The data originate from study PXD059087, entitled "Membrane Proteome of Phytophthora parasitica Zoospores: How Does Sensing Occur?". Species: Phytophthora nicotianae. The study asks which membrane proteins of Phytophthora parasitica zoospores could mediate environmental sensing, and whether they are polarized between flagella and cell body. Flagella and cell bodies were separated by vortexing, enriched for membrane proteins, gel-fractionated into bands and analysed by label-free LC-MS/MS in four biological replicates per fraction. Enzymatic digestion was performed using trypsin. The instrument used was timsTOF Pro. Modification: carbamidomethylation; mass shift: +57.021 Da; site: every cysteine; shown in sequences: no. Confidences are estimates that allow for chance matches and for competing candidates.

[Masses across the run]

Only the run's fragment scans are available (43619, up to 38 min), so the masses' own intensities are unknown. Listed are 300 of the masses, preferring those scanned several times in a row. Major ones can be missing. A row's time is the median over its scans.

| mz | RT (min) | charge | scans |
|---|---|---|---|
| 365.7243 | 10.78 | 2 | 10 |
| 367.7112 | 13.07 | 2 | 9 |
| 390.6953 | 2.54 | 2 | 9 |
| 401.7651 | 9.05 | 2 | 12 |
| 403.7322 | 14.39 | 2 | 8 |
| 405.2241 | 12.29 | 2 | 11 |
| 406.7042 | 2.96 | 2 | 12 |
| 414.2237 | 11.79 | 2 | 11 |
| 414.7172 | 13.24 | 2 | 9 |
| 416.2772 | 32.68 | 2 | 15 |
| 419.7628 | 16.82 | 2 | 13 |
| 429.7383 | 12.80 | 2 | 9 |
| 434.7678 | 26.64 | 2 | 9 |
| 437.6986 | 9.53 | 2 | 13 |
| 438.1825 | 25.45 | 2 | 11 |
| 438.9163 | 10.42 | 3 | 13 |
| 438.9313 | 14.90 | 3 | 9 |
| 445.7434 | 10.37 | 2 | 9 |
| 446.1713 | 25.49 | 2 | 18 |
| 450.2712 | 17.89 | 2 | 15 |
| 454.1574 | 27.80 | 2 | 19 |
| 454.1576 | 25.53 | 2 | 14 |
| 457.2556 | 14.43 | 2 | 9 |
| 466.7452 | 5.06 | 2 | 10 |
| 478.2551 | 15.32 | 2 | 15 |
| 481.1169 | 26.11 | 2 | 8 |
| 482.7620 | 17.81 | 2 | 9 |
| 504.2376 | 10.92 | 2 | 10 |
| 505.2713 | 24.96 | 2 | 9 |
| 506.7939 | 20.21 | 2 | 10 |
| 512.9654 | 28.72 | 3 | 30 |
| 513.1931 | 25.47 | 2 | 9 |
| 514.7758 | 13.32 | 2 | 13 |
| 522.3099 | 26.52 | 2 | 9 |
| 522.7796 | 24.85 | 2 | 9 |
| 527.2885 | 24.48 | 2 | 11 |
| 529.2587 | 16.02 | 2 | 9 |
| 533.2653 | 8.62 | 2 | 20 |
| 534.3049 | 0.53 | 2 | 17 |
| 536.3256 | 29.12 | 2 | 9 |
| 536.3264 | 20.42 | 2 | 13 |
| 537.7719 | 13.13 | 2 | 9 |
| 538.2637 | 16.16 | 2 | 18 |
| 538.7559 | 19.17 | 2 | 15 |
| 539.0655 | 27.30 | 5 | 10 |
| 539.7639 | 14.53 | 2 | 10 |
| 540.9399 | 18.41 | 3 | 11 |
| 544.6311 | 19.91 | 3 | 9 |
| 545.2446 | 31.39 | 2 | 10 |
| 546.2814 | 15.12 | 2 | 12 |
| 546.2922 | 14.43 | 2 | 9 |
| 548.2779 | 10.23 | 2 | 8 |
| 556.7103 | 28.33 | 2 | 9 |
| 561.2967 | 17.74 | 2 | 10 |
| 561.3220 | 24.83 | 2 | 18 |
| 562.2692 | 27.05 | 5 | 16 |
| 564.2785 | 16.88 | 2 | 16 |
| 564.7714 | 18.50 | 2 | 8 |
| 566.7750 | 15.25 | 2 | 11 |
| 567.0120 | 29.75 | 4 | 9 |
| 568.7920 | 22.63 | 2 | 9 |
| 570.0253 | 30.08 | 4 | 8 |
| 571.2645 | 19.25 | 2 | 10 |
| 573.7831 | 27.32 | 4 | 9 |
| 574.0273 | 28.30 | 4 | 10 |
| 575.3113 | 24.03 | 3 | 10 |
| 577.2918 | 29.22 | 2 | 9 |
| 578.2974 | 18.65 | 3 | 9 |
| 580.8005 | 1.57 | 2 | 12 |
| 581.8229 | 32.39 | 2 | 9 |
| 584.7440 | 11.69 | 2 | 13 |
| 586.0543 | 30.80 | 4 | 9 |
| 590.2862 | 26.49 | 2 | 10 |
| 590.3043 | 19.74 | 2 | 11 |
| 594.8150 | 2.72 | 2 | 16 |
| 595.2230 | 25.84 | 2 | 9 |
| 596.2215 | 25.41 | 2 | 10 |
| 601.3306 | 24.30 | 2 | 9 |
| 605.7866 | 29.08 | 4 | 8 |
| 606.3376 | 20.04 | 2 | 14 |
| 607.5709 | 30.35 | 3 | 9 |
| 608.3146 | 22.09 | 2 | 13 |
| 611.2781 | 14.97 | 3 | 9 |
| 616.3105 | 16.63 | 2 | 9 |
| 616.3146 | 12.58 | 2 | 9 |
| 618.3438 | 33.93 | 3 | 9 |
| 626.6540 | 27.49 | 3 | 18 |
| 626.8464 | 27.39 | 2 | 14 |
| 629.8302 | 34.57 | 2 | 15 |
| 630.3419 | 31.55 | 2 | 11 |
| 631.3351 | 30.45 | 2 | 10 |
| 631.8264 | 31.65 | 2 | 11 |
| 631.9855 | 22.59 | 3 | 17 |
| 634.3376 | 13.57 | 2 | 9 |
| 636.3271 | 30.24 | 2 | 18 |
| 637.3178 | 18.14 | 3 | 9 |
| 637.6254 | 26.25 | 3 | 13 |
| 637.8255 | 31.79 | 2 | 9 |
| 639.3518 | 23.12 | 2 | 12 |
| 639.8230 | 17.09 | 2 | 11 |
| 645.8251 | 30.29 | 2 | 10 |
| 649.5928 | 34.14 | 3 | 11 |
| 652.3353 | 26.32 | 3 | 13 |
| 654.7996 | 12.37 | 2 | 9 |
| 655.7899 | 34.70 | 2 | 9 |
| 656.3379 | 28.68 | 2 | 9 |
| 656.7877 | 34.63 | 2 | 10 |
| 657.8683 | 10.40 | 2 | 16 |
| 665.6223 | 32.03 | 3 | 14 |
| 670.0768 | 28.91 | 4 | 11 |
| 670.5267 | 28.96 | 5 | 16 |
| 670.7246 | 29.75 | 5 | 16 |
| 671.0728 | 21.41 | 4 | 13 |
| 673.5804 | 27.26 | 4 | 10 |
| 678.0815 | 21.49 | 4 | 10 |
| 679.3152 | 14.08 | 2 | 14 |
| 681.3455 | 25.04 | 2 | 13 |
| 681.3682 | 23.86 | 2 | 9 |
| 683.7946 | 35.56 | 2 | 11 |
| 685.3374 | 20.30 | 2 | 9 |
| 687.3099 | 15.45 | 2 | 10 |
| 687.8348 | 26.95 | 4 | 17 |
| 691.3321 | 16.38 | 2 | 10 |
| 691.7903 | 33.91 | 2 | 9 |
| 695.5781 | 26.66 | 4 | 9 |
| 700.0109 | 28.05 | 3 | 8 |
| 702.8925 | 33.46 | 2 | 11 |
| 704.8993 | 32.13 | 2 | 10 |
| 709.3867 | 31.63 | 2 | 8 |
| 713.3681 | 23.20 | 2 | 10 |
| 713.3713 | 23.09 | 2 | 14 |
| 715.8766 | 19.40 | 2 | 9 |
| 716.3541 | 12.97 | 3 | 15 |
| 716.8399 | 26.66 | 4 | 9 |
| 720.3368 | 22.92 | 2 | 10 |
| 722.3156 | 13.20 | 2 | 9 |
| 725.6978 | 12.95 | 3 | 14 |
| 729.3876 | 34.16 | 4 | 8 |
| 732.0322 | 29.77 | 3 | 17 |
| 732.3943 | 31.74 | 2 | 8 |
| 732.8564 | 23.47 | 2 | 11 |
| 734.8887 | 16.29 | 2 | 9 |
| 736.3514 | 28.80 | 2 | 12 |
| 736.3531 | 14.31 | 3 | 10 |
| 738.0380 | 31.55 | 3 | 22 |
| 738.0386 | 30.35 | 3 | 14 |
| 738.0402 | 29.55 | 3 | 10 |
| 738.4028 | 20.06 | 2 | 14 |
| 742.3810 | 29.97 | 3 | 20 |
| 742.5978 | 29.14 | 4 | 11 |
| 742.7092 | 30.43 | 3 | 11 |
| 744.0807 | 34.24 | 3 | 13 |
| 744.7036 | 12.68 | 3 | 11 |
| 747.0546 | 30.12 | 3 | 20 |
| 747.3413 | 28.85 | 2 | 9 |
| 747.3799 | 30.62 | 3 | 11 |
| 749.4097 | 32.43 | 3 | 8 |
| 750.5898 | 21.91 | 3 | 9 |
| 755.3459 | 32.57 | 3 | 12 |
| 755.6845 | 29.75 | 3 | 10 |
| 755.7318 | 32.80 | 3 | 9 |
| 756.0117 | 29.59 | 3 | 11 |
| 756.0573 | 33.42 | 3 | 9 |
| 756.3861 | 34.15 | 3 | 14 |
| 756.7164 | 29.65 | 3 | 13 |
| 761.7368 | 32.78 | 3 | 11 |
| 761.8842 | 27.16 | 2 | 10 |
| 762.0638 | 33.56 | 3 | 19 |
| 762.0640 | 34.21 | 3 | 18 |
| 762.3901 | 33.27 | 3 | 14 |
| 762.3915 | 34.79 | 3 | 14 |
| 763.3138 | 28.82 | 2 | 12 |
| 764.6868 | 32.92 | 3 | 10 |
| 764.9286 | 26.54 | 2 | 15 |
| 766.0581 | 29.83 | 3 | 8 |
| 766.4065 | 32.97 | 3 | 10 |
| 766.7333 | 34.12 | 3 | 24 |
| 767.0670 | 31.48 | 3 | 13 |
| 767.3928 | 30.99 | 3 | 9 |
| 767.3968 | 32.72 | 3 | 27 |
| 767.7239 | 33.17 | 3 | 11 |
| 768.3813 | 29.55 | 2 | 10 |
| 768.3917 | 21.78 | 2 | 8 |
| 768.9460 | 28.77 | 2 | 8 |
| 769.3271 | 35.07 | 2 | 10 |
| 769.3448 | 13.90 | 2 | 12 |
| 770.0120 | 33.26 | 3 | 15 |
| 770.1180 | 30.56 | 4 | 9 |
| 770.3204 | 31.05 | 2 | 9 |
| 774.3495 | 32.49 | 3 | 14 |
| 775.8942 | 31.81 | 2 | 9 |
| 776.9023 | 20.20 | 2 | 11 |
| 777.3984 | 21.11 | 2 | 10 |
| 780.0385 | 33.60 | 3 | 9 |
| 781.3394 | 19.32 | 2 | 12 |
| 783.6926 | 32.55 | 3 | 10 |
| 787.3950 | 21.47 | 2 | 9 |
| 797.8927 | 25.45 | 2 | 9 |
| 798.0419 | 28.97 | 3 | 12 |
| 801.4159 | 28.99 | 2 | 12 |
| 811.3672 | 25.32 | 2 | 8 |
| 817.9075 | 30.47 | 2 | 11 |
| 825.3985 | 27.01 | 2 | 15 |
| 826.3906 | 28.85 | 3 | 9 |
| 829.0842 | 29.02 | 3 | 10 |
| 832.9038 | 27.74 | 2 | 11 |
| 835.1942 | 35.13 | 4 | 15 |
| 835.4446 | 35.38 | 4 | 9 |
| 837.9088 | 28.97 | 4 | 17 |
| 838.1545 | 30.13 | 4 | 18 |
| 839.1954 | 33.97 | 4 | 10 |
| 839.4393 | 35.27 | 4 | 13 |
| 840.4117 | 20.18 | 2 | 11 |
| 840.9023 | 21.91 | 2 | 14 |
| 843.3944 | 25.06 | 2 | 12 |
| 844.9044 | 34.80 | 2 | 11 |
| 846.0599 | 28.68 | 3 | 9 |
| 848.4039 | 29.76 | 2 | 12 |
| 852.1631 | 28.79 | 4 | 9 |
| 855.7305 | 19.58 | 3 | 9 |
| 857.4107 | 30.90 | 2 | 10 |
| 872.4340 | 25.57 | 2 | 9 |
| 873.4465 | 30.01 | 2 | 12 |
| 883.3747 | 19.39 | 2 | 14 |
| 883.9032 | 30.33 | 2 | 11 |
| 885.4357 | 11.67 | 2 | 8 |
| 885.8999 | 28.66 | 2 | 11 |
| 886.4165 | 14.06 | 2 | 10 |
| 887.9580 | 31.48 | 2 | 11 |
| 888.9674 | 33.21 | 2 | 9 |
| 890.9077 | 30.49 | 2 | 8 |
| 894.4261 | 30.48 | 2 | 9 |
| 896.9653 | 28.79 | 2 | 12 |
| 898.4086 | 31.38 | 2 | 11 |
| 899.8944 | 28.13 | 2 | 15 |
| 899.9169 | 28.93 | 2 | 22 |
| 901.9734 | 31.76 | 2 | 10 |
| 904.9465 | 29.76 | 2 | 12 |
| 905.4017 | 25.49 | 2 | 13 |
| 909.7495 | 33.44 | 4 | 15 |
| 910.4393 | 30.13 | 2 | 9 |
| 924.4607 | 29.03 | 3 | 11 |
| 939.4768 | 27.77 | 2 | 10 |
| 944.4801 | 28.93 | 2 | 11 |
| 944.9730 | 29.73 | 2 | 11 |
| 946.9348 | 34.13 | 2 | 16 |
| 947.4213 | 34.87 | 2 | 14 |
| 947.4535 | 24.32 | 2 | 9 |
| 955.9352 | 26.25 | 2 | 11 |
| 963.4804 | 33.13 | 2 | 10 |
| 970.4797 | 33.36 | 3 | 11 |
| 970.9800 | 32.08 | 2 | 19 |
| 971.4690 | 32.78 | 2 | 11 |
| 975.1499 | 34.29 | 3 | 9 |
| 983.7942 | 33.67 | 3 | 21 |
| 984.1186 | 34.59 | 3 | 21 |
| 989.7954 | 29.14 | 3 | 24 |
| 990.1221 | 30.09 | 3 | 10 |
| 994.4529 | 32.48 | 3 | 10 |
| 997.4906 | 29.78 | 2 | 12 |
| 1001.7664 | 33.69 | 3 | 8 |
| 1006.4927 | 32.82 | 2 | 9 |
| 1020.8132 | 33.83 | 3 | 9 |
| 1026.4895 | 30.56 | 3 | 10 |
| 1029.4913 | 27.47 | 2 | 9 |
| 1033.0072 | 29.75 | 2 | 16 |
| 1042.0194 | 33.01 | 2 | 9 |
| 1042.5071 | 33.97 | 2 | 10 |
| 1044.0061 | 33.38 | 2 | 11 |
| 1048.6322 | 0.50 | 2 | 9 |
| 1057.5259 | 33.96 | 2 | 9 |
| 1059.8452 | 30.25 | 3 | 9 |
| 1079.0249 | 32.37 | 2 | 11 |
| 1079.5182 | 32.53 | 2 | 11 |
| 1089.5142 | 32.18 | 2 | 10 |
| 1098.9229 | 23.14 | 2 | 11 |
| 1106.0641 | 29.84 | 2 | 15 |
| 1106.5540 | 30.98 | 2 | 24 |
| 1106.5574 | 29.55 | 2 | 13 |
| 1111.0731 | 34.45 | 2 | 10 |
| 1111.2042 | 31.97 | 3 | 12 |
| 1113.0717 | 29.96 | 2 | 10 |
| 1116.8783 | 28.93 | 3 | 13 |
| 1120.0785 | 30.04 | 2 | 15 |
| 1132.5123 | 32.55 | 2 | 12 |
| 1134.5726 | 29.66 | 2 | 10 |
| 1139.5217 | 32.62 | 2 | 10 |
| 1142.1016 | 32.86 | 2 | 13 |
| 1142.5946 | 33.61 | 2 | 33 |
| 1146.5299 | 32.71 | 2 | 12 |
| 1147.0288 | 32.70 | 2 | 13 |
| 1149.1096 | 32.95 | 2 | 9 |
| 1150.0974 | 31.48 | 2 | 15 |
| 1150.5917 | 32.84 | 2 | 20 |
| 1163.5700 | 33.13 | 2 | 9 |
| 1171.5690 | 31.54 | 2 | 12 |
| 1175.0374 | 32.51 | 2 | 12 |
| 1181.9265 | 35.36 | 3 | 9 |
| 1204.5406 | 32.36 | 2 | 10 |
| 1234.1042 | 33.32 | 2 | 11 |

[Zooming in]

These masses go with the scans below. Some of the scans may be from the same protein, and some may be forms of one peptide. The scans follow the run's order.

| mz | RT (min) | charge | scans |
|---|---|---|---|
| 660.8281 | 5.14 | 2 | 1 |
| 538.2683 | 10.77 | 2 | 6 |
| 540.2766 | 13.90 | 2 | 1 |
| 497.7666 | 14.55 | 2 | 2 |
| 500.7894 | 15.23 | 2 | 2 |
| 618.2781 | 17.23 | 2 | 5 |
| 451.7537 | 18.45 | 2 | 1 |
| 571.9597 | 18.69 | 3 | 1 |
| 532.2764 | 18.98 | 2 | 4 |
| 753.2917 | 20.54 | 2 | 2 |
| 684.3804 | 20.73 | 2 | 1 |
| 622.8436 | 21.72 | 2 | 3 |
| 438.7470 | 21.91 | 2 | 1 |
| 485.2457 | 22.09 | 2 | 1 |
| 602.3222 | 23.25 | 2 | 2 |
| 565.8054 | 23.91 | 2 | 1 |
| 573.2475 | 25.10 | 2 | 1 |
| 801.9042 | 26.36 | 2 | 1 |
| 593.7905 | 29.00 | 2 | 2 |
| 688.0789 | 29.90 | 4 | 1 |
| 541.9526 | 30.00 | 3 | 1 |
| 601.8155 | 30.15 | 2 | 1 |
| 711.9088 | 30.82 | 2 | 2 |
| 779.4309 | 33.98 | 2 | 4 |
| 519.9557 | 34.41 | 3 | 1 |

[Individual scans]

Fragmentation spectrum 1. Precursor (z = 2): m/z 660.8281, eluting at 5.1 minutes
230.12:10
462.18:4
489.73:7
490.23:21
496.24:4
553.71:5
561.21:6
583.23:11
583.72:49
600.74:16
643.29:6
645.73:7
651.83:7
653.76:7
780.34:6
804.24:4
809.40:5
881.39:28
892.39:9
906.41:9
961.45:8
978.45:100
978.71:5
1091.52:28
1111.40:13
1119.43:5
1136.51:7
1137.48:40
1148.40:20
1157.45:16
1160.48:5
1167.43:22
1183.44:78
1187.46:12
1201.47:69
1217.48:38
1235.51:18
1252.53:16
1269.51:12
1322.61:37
Identified fragments: 780.34: y7; 881.39: y8 +T; 978.45: y9 +P; 489.73: y9 2+; 1091.52: y10 +L; 230.12: b3 +TGA; 651.83: precursor-H2O 2+
Top hit: TGALPTSTNDSTR
Assignment confidence: more likely than not, 75%
Source protein: V-type proton ATPase subunit H (AM587_10010447, A0A0W8DC17), if the peptide is right

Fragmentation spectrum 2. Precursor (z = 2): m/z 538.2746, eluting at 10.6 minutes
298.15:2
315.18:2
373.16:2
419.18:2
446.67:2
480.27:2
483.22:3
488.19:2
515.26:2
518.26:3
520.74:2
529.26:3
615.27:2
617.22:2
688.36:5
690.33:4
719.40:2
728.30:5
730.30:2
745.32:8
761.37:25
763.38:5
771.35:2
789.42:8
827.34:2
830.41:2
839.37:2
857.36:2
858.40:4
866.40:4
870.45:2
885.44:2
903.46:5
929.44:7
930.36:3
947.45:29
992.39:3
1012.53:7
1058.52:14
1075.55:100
Identified fragments: 690.33: y6; 761.37: y7 +A; 947.45: y8 +W; 315.18: b2 +KW; 745.32: b6; 373.16: b6 2+; 858.40: b7 +I; 929.44: b8 +A; 298.15: b2-NH3; 830.41: a7; 529.26: precursor-H2O 2+; 1075.55: precursor
Top hit: KWADEDIAK
Assignment confidence: almost certain, 99%
Source protein: V-type proton ATPase subunit H (AM587_10010447, A0A0W8DC17)

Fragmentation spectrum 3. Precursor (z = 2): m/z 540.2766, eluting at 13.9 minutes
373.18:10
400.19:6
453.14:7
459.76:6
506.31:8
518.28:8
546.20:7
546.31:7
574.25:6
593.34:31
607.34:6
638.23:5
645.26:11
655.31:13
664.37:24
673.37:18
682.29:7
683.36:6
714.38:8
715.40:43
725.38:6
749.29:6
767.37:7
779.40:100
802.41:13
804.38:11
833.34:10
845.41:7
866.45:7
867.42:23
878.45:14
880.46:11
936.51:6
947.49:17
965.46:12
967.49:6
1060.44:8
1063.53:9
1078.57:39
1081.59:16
Identified fragments: 506.31: y4; 593.34: y5 +S; 664.37: y6 +A; 779.40: y7 +D; 878.45: y8 +V; 574.25: b7; 715.40: y7-CH4SO; 947.49: y9-H2O; 655.31: b8-H2O
Top hit: GGSVDASVM[Oxidation]LK
Assignment confidence: almost certain, 99%
Source protein: Peptidase M3 family (AM587_10010996, A0A0W8C5S6)

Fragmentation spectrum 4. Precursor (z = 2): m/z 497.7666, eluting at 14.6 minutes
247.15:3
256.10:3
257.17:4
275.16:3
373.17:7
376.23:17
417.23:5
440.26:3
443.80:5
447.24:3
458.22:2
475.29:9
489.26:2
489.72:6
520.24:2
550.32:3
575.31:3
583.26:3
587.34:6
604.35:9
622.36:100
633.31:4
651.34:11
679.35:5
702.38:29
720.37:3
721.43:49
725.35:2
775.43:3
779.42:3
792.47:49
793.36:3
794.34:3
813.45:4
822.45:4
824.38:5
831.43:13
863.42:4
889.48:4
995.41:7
Identified fragments: 376.23: y3 +TQK; 475.29: y4 +V; 622.36: y5 +F; 721.43: y6 +V; 792.47: y7 +A; 440.26: y8 2+ +S; 373.17: b4; 520.24: b5 +F; 604.35: y5-H2O; 775.43: y7-NH3; 489.26: precursor-NH3 2+; 247.15: internal VF
Top hit: DSAVFVTQK
Assignment confidence: almost certain, 99%
Source protein: Proteasome subunit alpha type (L914_09611, W2IXJ2)

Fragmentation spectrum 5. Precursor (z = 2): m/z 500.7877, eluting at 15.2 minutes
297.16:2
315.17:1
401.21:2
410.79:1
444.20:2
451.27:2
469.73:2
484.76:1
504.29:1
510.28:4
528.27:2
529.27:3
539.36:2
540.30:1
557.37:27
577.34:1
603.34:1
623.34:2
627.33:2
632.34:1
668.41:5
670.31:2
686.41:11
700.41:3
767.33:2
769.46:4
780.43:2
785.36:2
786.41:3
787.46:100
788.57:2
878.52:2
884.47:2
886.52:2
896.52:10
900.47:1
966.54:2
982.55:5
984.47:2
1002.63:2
Identified fragments: 557.37: y5; 686.41: y6 +E; 787.46: y7 +T; 886.52: y8 +V; 315.17: b3 +NVT; 444.20: b4 +E; 539.36: y5-H2O; 668.41: y6-H2O; 769.46: y7-H2O; 297.16: b3-H2O
Top hit: NVTEPTVLK
Assignment confidence: almost certain, 99%
Source protein: V-type proton ATPase subunit H (AM587_10010447, A0A0W8DC17)

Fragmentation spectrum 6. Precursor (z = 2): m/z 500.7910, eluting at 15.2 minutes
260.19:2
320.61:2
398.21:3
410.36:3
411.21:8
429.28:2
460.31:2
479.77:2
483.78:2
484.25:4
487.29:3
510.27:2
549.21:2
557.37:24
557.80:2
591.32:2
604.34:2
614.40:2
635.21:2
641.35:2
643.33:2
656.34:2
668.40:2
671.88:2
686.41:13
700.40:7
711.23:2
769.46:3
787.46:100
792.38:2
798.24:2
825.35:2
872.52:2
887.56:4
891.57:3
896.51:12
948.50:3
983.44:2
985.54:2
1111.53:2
Same precursor as scan 5 and at about the same time. Shared peaks include that scan's y5, y6 and y7.
Identified fragments: 260.19: y2 +LK; 460.31: y4 +TV; 557.37: y5 +P; 686.41: y6 +E; 787.46: y7 +T; 668.40: y6-H2O
Top hit: NVTEPTVLK
Assignment confidence: almost certain, 98%
Source protein: V-type proton ATPase subunit H (AM587_10010447, A0A0W8DC17)

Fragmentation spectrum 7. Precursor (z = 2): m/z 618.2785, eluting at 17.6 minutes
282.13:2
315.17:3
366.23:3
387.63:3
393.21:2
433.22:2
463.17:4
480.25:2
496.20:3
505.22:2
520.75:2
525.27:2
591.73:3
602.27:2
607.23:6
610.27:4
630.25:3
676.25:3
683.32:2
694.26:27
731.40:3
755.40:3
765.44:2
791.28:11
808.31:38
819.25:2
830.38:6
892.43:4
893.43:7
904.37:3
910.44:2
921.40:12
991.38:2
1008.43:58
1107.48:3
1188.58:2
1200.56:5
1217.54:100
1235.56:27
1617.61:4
Identified fragments: none made
Top hit: unassigned

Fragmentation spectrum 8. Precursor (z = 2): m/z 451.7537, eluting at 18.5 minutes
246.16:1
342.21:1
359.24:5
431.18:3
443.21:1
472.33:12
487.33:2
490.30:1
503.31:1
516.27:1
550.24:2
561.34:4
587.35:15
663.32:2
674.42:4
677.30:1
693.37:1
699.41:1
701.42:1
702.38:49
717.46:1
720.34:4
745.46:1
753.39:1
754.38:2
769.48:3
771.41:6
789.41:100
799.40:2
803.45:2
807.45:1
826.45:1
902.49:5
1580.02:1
Identified fragments: 246.16: y2 +AR; 359.24: y3 +I; 472.33: y4 +L; 587.35: y5 +D; 702.38: y6 +D; 789.41: y7 +S; 431.18: b4; 342.21: y3-NH3; 771.41: y7-H2O; 902.49: precursor
Top hit: LSDDLIAR
Assignment confidence: almost certain, 99%
Source protein: Peptidase M3 family (AM587_10010996, A0A0W8C5S6)

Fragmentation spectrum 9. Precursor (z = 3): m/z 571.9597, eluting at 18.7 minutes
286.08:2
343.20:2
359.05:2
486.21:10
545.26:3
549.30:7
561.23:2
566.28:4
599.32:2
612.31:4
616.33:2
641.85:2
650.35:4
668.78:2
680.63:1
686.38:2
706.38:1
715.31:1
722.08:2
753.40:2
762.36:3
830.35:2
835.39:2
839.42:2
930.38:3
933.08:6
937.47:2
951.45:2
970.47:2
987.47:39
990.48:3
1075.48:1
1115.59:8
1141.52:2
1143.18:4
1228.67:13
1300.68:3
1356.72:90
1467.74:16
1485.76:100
Identified fragments: 762.36: y7; 987.47: y10 +PGA; 1115.59: y11 +K; 1228.67: y12 +I; 650.35: y13 2+ +A; 1356.72: y14 +G; 1485.76: y15 +E; 486.21: b5; 343.20: y3-NH3; 1467.74: y15-H2O; 566.28: precursor-NH3 3+
Top hit: DLEGAIKPGADDATNVK
Assignment confidence: highly likely, 90%
Source protein: V-type proton ATPase subunit H (AM587_10010447, A0A0W8DC17)

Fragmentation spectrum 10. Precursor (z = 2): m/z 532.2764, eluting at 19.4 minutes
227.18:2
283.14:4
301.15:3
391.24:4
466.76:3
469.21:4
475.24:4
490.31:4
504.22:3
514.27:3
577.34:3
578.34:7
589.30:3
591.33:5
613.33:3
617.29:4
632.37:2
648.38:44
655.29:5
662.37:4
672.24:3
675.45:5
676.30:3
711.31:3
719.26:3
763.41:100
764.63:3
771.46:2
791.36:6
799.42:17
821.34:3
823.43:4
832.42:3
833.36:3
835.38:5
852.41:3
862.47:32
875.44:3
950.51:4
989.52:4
Compared with scan 3, this peptide measures about 16.00 Da lighter. Moved by the same mass: scan 3's y4 to 490.31, y5 to 577.34, y6 to 648.38, y7 to 763.41.
Identified fragments: 391.24: y3 +MLK; 490.31: y4 +V; 577.34: y5 +S; 648.38: y6 +A; 763.41: y7 +D; 862.47: y8 +V; 301.15: b4; 469.21: b6-H2O
Top hit: GGSVDASVMLK
Assignment confidence: almost certain, 99%
Source protein: Peptidase M3 family (AM587_10010996, A0A0W8C5S6)

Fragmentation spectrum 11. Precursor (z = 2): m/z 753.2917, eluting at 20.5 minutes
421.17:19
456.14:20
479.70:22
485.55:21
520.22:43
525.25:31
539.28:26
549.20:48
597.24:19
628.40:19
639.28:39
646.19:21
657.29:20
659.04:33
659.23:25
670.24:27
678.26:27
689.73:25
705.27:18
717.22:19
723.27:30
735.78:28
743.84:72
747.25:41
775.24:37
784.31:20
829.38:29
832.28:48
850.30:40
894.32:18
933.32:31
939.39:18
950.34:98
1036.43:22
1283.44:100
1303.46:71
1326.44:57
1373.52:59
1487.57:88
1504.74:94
Identified fragments: 950.34: y9; 657.29: b6; 1373.52: b13; 659.23: y6-H2O; 775.24: y7-NH3; 933.32: y9-NH3; 639.28: b6-H2O; 939.39: b9-H2O
Top hit: FSSSFTGDQDDDAN
Assignment confidence: about even, 60%
Source protein: PH domain-containing protein (L916_10679, W2IWB0), if the peptide is right

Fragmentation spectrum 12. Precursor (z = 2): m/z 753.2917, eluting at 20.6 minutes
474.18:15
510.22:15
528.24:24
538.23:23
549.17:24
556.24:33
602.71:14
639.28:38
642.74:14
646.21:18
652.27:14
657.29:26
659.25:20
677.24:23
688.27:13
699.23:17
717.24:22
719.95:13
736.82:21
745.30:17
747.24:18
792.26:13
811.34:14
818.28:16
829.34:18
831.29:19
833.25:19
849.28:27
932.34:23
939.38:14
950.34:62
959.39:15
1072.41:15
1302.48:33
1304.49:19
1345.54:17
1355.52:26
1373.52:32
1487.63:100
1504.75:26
Identified fragments: 549.17: y5; 677.24: y6 +Q; 792.26: y7 +D; 849.28: y8 +G; 950.34: y9 +T; 556.24: b5; 657.29: b6 +T; 829.34: b8 +GD; 1072.41: b10 +QD; 1302.48: b12 +DD; 1373.52: b13 +A; 932.34: y9-H2O; 538.23: b5-H2O; 639.28: b6-H2O; 811.34: b8-H2O; 939.38: b9-H2O; 1355.52: b13-H2O
Top hit: FSSSFTGDQDDDAN
Assignment confidence: almost certain, 99%
Source protein: PH domain-containing protein (L916_10679, W2IWB0)

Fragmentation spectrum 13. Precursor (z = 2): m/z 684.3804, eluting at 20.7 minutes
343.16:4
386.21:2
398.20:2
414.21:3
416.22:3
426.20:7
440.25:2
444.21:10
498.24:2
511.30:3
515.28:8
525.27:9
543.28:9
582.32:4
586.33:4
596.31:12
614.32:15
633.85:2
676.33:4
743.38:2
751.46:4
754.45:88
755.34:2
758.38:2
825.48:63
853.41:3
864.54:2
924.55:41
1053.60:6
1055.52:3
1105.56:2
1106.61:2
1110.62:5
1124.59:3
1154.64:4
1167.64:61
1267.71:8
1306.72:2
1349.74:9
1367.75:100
Identified fragments: 754.45: y8; 825.48: y9 +A; 924.55: y10 +V; 1053.60: y11 +E; 1110.62: y12 +G; 1167.64: y13 +G; 633.85: y14 2+ +V; 444.21: b5; 543.28: b6 +V; 614.32: b7 +A; 1124.59: b13; 426.20: b5-H2O; 525.27: b6-H2O; 596.31: b7-H2O; 343.16: internal VGGE
Top hit: TVGGEVAPASALAPK
Assignment confidence: almost certain, 99%
Source protein: 60S ribosomal protein L12 (AM587_10011388, W2JZT4)

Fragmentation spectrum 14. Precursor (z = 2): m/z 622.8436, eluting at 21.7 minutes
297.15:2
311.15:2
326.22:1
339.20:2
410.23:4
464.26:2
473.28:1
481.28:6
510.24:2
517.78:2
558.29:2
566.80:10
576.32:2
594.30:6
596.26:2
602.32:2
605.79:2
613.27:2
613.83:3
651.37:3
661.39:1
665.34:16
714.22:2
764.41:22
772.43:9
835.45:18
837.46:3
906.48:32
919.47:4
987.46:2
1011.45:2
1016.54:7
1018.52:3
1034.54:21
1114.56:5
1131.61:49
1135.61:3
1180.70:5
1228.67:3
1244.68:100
Identified fragments: 594.30: y5; 665.34: y6 +A; 764.41: y7 +V; 835.45: y8 +A; 906.48: y9 +A; 1034.54: y10 +Q; 1131.61: y11 +P; 339.20: b3 +LPQ; 410.23: b4 +A; 481.28: b5 +A; 651.37: b7 +VA; 1016.54: y10-H2O; 1114.56: y11-NH3; 613.83: precursor-H2O 2+; 1244.68: precursor
Top hit: LPQAAVAFNSAR
Assignment confidence: almost certain, 99%
Source protein: EF-hand domain-containing protein (L914_09550, W2N9W7)

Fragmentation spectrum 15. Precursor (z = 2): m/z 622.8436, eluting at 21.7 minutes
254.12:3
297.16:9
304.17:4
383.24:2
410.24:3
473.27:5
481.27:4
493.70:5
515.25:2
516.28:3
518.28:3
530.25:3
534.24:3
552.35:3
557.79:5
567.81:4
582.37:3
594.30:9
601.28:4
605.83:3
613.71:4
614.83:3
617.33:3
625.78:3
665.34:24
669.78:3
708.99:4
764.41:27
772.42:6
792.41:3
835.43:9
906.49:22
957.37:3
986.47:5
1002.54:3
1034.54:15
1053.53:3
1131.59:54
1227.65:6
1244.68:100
Same precursor as scan 14 and at about the same time. The peaks in common include scan 14's b5, y5, y6, y7, y8, y9, y10 and y11.
Identified fragments: 594.30: y5; 665.34: y6 +A; 764.41: y7 +V; 835.43: y8 +A; 906.49: y9 +A; 1034.54: y10 +Q; 1131.59: y11 +P; 410.24: b4; 481.27: b5 +A; 557.79: y11-NH3 2+; 1053.53: b11-NH3; 1244.68: precursor
Top hit: LPQAAVAFNSAR
Assignment confidence: almost certain, 99%
Source protein: EF-hand domain-containing protein (L914_09550, W2N9W7)

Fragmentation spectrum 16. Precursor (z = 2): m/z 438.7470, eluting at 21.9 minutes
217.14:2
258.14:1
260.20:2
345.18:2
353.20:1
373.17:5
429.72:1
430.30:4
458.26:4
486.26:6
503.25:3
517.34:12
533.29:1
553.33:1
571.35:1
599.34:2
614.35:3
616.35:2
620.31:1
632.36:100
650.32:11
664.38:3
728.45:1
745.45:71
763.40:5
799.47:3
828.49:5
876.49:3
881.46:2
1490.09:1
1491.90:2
Identified fragments: 260.20: y2 +LK; 430.30: y4 +GL; 517.34: y5 +S; 632.36: y6 +D; 745.45: y7 +I; 614.35: y6-H2O; 217.14: a2; 876.49: precursor; 373.17: internal IDSG
Top hit: MIDSGLLK
Assignment confidence: almost certain, 99%
Source protein: V-type proton ATPase subunit H (AM587_10010447, A0A0W8DC17)

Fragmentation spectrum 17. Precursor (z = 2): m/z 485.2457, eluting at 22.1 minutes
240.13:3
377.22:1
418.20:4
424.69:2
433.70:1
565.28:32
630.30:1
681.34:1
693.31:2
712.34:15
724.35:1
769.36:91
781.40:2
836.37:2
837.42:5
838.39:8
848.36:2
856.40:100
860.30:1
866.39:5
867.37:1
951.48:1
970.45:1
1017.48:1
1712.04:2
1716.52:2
Identified fragments: 418.20: y3 +NER; 565.28: y4 +F; 712.34: y5 +F; 769.36: y6 +G; 856.40: y7 +S; 838.39: y7-H2O; 240.13: b3-H2O
Top hit: LSGFFNER
Assignment confidence: almost certain, 99%
Source protein: V-type proton ATPase subunit H (AM587_10010447, A0A0W8DC17)

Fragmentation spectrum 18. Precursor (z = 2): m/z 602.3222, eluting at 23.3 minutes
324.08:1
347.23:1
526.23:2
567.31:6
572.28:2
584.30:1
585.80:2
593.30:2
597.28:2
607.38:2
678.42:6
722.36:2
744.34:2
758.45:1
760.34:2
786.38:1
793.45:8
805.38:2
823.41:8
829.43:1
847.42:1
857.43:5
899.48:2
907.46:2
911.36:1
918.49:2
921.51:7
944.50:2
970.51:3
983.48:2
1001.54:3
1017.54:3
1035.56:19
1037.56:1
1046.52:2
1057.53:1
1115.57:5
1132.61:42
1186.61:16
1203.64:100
Identified fragments: 347.23: y3 +LSK; 607.38: y5 +FL; 678.42: y6 +A; 793.45: y7 +D; 921.51: y8 +Q; 1035.56: y9 +N; 1132.61: y10 +P; 526.23: b5; 597.28: b6 +A; 744.34: b7 +F; 857.43: b8 +L; 970.51: b9 +L; 1057.53: b10 +S; 1017.54: y9-H2O; 1115.57: y10-NH3; 829.43: a8; 1203.64: precursor
Top hit: APNQDAFLLSK
Assignment confidence: almost certain, 99%
Source protein: Peptidase M3 family (AM587_10010996, A0A0W8C5S6)

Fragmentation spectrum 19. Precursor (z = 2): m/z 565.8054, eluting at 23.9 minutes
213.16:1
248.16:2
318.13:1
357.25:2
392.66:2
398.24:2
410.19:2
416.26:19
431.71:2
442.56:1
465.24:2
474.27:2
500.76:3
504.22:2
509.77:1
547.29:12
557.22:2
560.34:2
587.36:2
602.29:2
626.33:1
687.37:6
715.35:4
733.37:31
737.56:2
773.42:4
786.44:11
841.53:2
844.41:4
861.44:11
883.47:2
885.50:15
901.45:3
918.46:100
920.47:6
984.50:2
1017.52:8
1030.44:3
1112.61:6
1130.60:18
Identified fragments: 248.16: y2 +TK; 416.26: y4 +PA; 547.29: y5 +M; 733.37: y6 +W; 861.44: y7 +Q; 918.46: y8 +G; 1017.52: y9 +V; 213.16: b2 +LV; 398.24: b4 +GQ; 715.35: b6 +WM; 984.50: b9 +PAT; 844.41: y7-NH3; 687.37: a6; 1130.60: precursor; 318.13: internal WM
Top hit: LVGQWMPATK
Assignment confidence: almost certain, 99%
Source protein: Cystatin domain-containing protein (L914_10261, W2N9C1)

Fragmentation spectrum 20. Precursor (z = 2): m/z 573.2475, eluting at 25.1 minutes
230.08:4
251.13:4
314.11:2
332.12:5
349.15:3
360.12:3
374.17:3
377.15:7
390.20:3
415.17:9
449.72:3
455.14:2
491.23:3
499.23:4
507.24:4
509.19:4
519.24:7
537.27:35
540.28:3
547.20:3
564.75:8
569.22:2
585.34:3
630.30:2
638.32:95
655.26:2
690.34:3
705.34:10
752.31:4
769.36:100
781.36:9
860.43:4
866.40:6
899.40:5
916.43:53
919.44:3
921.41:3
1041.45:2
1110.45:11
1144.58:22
Identified fragments: 390.20: y3 +ENK; 537.27: y4 +F; 638.32: y5 +T; 769.36: y6 +M; 916.43: y7 +F; 230.08: b2 +DN; 899.40: y7-NH3; 360.12: b3-NH3; 349.15: a3
Top hit: DNFMTFENK
Assignment confidence: almost certain, 99%
Source protein: V-type proton ATPase subunit H (AM587_10010447, A0A0W8DC17)

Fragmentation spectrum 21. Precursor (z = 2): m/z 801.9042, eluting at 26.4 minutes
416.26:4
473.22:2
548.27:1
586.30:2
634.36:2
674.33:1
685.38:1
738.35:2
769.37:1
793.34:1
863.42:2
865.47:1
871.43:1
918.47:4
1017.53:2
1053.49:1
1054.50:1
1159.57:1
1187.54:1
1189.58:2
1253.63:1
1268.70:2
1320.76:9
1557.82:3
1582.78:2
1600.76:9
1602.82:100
Relative to scan 19, the neutral mass is about 472.20 Da heavier. Recurring here: scan 19's y4, y8 and y9.
Identified fragments: 416.26: y4; 918.47: y8; 1017.53: y9 +V; 473.22: b4; 586.30: b5 +L; 685.38: b6 +V
Top hit: ATYHLVGQWMPATK
Assignment confidence: about even, 60%
Source protein: Cystatin domain-containing protein (L914_10261, W2N9C1), if the peptide is right

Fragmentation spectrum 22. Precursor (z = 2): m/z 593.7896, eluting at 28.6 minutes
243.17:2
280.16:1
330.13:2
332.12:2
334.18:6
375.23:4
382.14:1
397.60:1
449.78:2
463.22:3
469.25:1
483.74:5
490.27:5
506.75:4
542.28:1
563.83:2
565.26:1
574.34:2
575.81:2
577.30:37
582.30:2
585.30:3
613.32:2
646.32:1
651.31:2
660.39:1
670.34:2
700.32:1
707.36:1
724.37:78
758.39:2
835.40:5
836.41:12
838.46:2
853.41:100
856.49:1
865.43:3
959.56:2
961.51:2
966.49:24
Identified fragments: 375.23: y3 +LSR; 490.27: y4 +D; 577.30: y5 +S; 724.37: y6 +F; 853.41: y7 +E; 966.49: y8 +I; 334.18: b3 +GYI; 463.22: b4 +E; 835.40: y7-H2O
Top hit: GYIEFSDLSR
Assignment confidence: almost certain, 99%
Source protein: EF-hand domain-containing protein (L914_09550, W2N9W7)

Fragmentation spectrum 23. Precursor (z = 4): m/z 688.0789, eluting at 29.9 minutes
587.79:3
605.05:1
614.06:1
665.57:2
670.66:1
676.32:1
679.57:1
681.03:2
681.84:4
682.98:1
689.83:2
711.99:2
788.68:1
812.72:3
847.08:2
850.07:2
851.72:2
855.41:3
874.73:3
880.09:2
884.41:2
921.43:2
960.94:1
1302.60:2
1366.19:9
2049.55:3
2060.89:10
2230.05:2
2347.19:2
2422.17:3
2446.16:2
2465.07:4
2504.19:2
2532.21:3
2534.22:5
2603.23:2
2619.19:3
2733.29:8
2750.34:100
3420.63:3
Identified fragments: none made
Top hit: unassigned

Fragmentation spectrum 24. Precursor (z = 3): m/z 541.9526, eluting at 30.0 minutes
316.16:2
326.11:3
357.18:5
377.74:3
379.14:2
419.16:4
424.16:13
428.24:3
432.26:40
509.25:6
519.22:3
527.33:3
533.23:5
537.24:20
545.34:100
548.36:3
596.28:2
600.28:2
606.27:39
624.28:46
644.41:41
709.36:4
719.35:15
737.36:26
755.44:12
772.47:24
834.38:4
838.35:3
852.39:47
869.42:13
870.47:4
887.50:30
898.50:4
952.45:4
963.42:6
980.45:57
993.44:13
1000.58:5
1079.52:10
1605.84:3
Identified fragments: 432.26: y4; 545.34: y5 +I; 644.41: y6 +V; 772.47: y7 +Q; 887.50: y8 +D; 1000.58: y9 +L; 424.16: b4; 537.24: b5 +L; 624.28: b6 +S; 737.36: b7 +L; 852.39: b8 +D; 980.45: b9 +Q; 1079.52: b10 +V; 527.33: y5-H2O; 755.44: y7-NH3; 870.47: y8-NH3; 606.27: b6-H2O; 719.35: b7-H2O; 834.38: b8-H2O; 963.42: b9-NH3; 509.25: a5; 596.28: a6; 952.45: a9; 357.18: internal LDQ
Top hit: HDGNLSLDQVISVAR
Assignment confidence: almost certain, 99%
Source protein: 60S ribosomal protein L12 (AM587_10011388, W2JZT4)

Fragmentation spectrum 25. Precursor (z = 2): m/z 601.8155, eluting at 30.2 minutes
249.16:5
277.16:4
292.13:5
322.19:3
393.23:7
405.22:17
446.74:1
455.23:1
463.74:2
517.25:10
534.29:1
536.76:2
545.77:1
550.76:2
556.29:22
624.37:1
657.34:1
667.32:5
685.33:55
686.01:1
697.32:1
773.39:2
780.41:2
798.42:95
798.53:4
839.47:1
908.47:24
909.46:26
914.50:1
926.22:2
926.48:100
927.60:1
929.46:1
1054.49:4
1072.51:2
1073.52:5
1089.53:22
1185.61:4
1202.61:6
Identified fragments: 322.19: y2 +FR; 393.23: y3 +A; 556.29: y4 +Y; 685.33: y5 +E; 798.42: y6 +I; 926.48: y7 +Q; 463.74: y7 2+; 1089.53: y8 +Y; 277.16: b2 +LY; 405.22: b3 +Q; 667.32: y5-H2O; 780.41: y6-H2O; 908.47: y7-H2O; 909.46: y7-NH3; 455.23: y7-NH3 2+; 1072.51: y8-NH3; 536.76: y8-NH3 2+; 249.16: a2; 292.13: internal YQ
Top hit: LYQIEYAFR
Assignment confidence: almost certain, 99%
Source protein: Proteasome subunit alpha type (L914_09611, W2IXJ2)

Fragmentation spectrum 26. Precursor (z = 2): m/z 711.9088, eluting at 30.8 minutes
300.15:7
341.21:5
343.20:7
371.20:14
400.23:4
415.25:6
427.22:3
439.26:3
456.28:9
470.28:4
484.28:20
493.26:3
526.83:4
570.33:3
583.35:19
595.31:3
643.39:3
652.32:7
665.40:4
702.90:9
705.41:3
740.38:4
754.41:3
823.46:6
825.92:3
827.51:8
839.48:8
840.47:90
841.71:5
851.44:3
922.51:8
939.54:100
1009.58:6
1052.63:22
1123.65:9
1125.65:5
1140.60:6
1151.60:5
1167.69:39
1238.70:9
Identified fragments: 840.47: y8; 939.54: y9 +V; 470.28: y9 2+; 1052.63: y10 +I; 1123.65: y11 +A; 1238.70: y12 +D; 300.15: b3 +ALD; 371.20: b4 +A; 484.28: b5 +I; 583.35: b6 +V; 839.48: b8 +QQ; 1009.58: b10 +VA; 823.46: y8-NH3; 922.51: y9-NH3; 456.28: a5; 702.90: precursor-H2O 2+
Top hit: ALDAIVQQVAAAPR
Assignment confidence: highly likely, 90%
Source protein: V-type proton ATPase subunit H (AM587_10010447, A0A0W8DC17)

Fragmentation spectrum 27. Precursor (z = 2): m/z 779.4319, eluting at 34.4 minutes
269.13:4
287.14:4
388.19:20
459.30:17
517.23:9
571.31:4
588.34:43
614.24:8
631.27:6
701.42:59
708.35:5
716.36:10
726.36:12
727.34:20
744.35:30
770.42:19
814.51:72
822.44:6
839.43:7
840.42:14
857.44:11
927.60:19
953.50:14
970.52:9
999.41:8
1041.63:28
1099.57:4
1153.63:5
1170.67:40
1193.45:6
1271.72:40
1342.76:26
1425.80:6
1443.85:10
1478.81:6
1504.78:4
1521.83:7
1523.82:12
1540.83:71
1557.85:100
Identified fragments: 459.30: y4; 588.34: y5 +E; 701.42: y6 +I; 814.51: y7 +L; 927.60: y8 +L; 1041.63: y9 +N; 1170.67: y10 +E; 1271.72: y11 +T; 1342.76: y12 +A; 287.14: b3 +NTA; 517.23: b5 +TE; 631.27: b6 +N; 744.35: b7 +L; 857.44: b8 +L; 970.52: b9 +I; 1099.57: b10 +E; 571.31: y5-NH3; 1425.80: y13-H2O; 269.13: b3-H2O; 614.24: b6-NH3; 727.34: b7-NH3; 839.43: b8-H2O; 840.42: b8-NH3; 953.50: b9-NH3; 716.36: a7; 770.42: precursor-H2O 2+; 1557.85: precursor
Top hit: NTATENLLIEALQK
Assignment confidence: almost certain, 99%
Source protein: Cystatin domain-containing protein (L914_10261, W2N9C1)

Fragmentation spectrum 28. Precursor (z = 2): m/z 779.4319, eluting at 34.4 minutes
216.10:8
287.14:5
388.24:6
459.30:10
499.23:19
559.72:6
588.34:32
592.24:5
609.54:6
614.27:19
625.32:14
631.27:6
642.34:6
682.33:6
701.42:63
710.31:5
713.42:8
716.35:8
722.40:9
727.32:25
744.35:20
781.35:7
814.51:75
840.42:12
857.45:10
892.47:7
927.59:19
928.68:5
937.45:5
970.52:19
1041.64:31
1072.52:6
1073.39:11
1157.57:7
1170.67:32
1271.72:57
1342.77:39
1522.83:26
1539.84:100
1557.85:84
Same precursor as scan 27 and at about the same time. Shared peaks include scan 27's y5, y6, y7, y8, y9, y10, y11 and y12.
Identified fragments: 459.30: y4; 588.34: y5 +E; 701.42: y6 +I; 814.51: y7 +L; 927.59: y8 +L; 1041.64: y9 +N; 1170.67: y10 +E; 1271.72: y11 +T; 1342.77: y12 +A; 722.40: y13 2+ +T; 216.10: b2 +NT; 287.14: b3 +A; 631.27: b6 +TEN; 744.35: b7 +L; 857.45: b8 +L; 970.52: b9 +I; 727.32: b7-NH3; 840.42: b8-NH3; 1557.85: precursor
Top hit: NTATENLLIEALQK
Assignment confidence: almost certain, 99%
Source protein: Cystatin domain-containing protein (L914_10261, W2N9C1)

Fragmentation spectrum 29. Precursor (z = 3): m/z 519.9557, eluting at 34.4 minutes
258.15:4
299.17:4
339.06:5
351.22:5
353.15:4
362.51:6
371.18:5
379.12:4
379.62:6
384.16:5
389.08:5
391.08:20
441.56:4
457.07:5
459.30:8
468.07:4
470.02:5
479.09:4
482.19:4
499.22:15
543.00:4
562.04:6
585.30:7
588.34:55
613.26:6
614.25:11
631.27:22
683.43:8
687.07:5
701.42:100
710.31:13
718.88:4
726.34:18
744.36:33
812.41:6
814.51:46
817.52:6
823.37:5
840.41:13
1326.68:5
The same neutral mass as scan 27, in a different charge state and at about the same time. Recurring here: that scan's b6, b7, y4, y5, y6 and y7.
Identified fragments: 459.30: y4; 588.34: y5 +E; 701.42: y6 +I; 351.22: y6 2+; 814.51: y7 +L; 631.27: b6; 744.36: b7 +L; 499.22: b5-H2O; 613.26: b6-H2O; 614.25: b6-NH3; 726.34: b7-H2O; 840.41: b8-NH3
Top hit: NTATENLLIEALQK
Assignment confidence: highly likely, 90%
Source protein: Cystatin domain-containing protein (L914_10261, W2N9C1)

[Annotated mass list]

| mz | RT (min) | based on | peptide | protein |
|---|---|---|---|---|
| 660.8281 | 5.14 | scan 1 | TGALPTSTNDSTR (uncertain) | V-type proton ATPase subunit H (A0A0W8DC17), if the peptide is right |
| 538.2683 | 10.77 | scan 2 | KWADEDIAK | V-type proton ATPase subunit H (A0A0W8DC17) |
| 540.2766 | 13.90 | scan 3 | GGSVDASVM[Oxidation]LK | Peptidase M3 family (A0A0W8C5S6) |
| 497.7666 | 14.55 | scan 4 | DSAVFVTQK | Proteasome subunit alpha type (W2IXJ2) |
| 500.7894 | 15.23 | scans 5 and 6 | NVTEPTVLK | V-type proton ATPase subunit H (A0A0W8DC17) |
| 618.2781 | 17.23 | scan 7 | unknown | - |
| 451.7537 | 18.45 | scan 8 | LSDDLIAR | Peptidase M3 family (A0A0W8C5S6) |
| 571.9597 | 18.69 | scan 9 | DLEGAIKPGADDATNVK | V-type proton ATPase subunit H (A0A0W8DC17) |
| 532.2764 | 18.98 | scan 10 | GGSVDASVMLK | Peptidase M3 family (A0A0W8C5S6) |
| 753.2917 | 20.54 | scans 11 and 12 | FSSSFTGDQDDDAN | PH domain-containing protein (W2IWB0) |
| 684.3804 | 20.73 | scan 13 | TVGGEVAPASALAPK | 60S ribosomal protein L12 (W2JZT4) |
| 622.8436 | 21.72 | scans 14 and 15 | LPQAAVAFNSAR | EF-hand domain-containing protein (W2N9W7) |
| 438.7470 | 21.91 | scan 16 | MIDSGLLK | V-type proton ATPase subunit H (A0A0W8DC17) |
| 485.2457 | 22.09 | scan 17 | LSGFFNER | V-type proton ATPase subunit H (A0A0W8DC17) |
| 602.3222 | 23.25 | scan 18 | APNQDAFLLSK | Peptidase M3 family (A0A0W8C5S6) |
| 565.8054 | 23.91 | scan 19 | LVGQWMPATK | Cystatin domain-containing protein (W2N9C1) |
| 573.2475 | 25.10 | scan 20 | DNFMTFENK | V-type proton ATPase subunit H (A0A0W8DC17) |
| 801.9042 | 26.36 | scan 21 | ATYHLVGQWMPATK (uncertain) | Cystatin domain-containing protein (W2N9C1), if the peptide is right |
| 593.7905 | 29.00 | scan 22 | GYIEFSDLSR | EF-hand domain-containing protein (W2N9W7) |
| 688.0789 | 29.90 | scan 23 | unknown | - |
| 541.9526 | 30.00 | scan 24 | HDGNLSLDQVISVAR | 60S ribosomal protein L12 (W2JZT4) |
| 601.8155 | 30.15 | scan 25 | LYQIEYAFR | Proteasome subunit alpha type (W2IXJ2) |
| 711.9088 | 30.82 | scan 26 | ALDAIVQQVAAAPR | V-type proton ATPase subunit H (A0A0W8DC17) |
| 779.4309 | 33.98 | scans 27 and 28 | NTATENLLIEALQK | Cystatin domain-containing protein (W2N9C1) |
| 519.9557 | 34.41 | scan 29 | NTATENLLIEALQK | Cystatin domain-containing protein (W2N9C1) |

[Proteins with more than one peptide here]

- Scans 2, 5, 6, 9, 16, 17, 20 and 26: 7 peptides of V-type proton ATPase subunit H (AM587_10010447, A0A0W8DC17). These scans cover residues 56-72, 95-103, 267-280, 298-313, 322-330 and 374-382 of its 463 residues. Scan 1 may belong here too.
- Scans 3, 8, 10 and 18: 3 peptides of Peptidase M3 family (AM587_10010996, A0A0W8C5S6). These scans cover residues 554-561, 672-682 and 688-698 of its 706 residues.
- Scans 4 and 25: 2 peptides of Proteasome subunit alpha type (L914_09611, W2IXJ2). These scans cover residues 19-27 and 43-51 of its 242 residues.
- Scans 13 and 24: 2 peptides of 60S ribosomal protein L12 (AM587_10011388, W2JZT4). These scans cover residues 17-31 and 100-114 of its 165 residues.
- Scans 14, 15 and 22: 2 peptides of EF-hand domain-containing protein (L914_09550, W2N9W7). These scans cover residues 104-115 and 127-136 of its 325 residues.
- Scans 19, 27, 28 and 29: 2 peptides of Cystatin domain-containing protein (L914_10261, W2N9C1). These scans cover residues 75-98 of its 173 residues. Scan 21 may belong here too.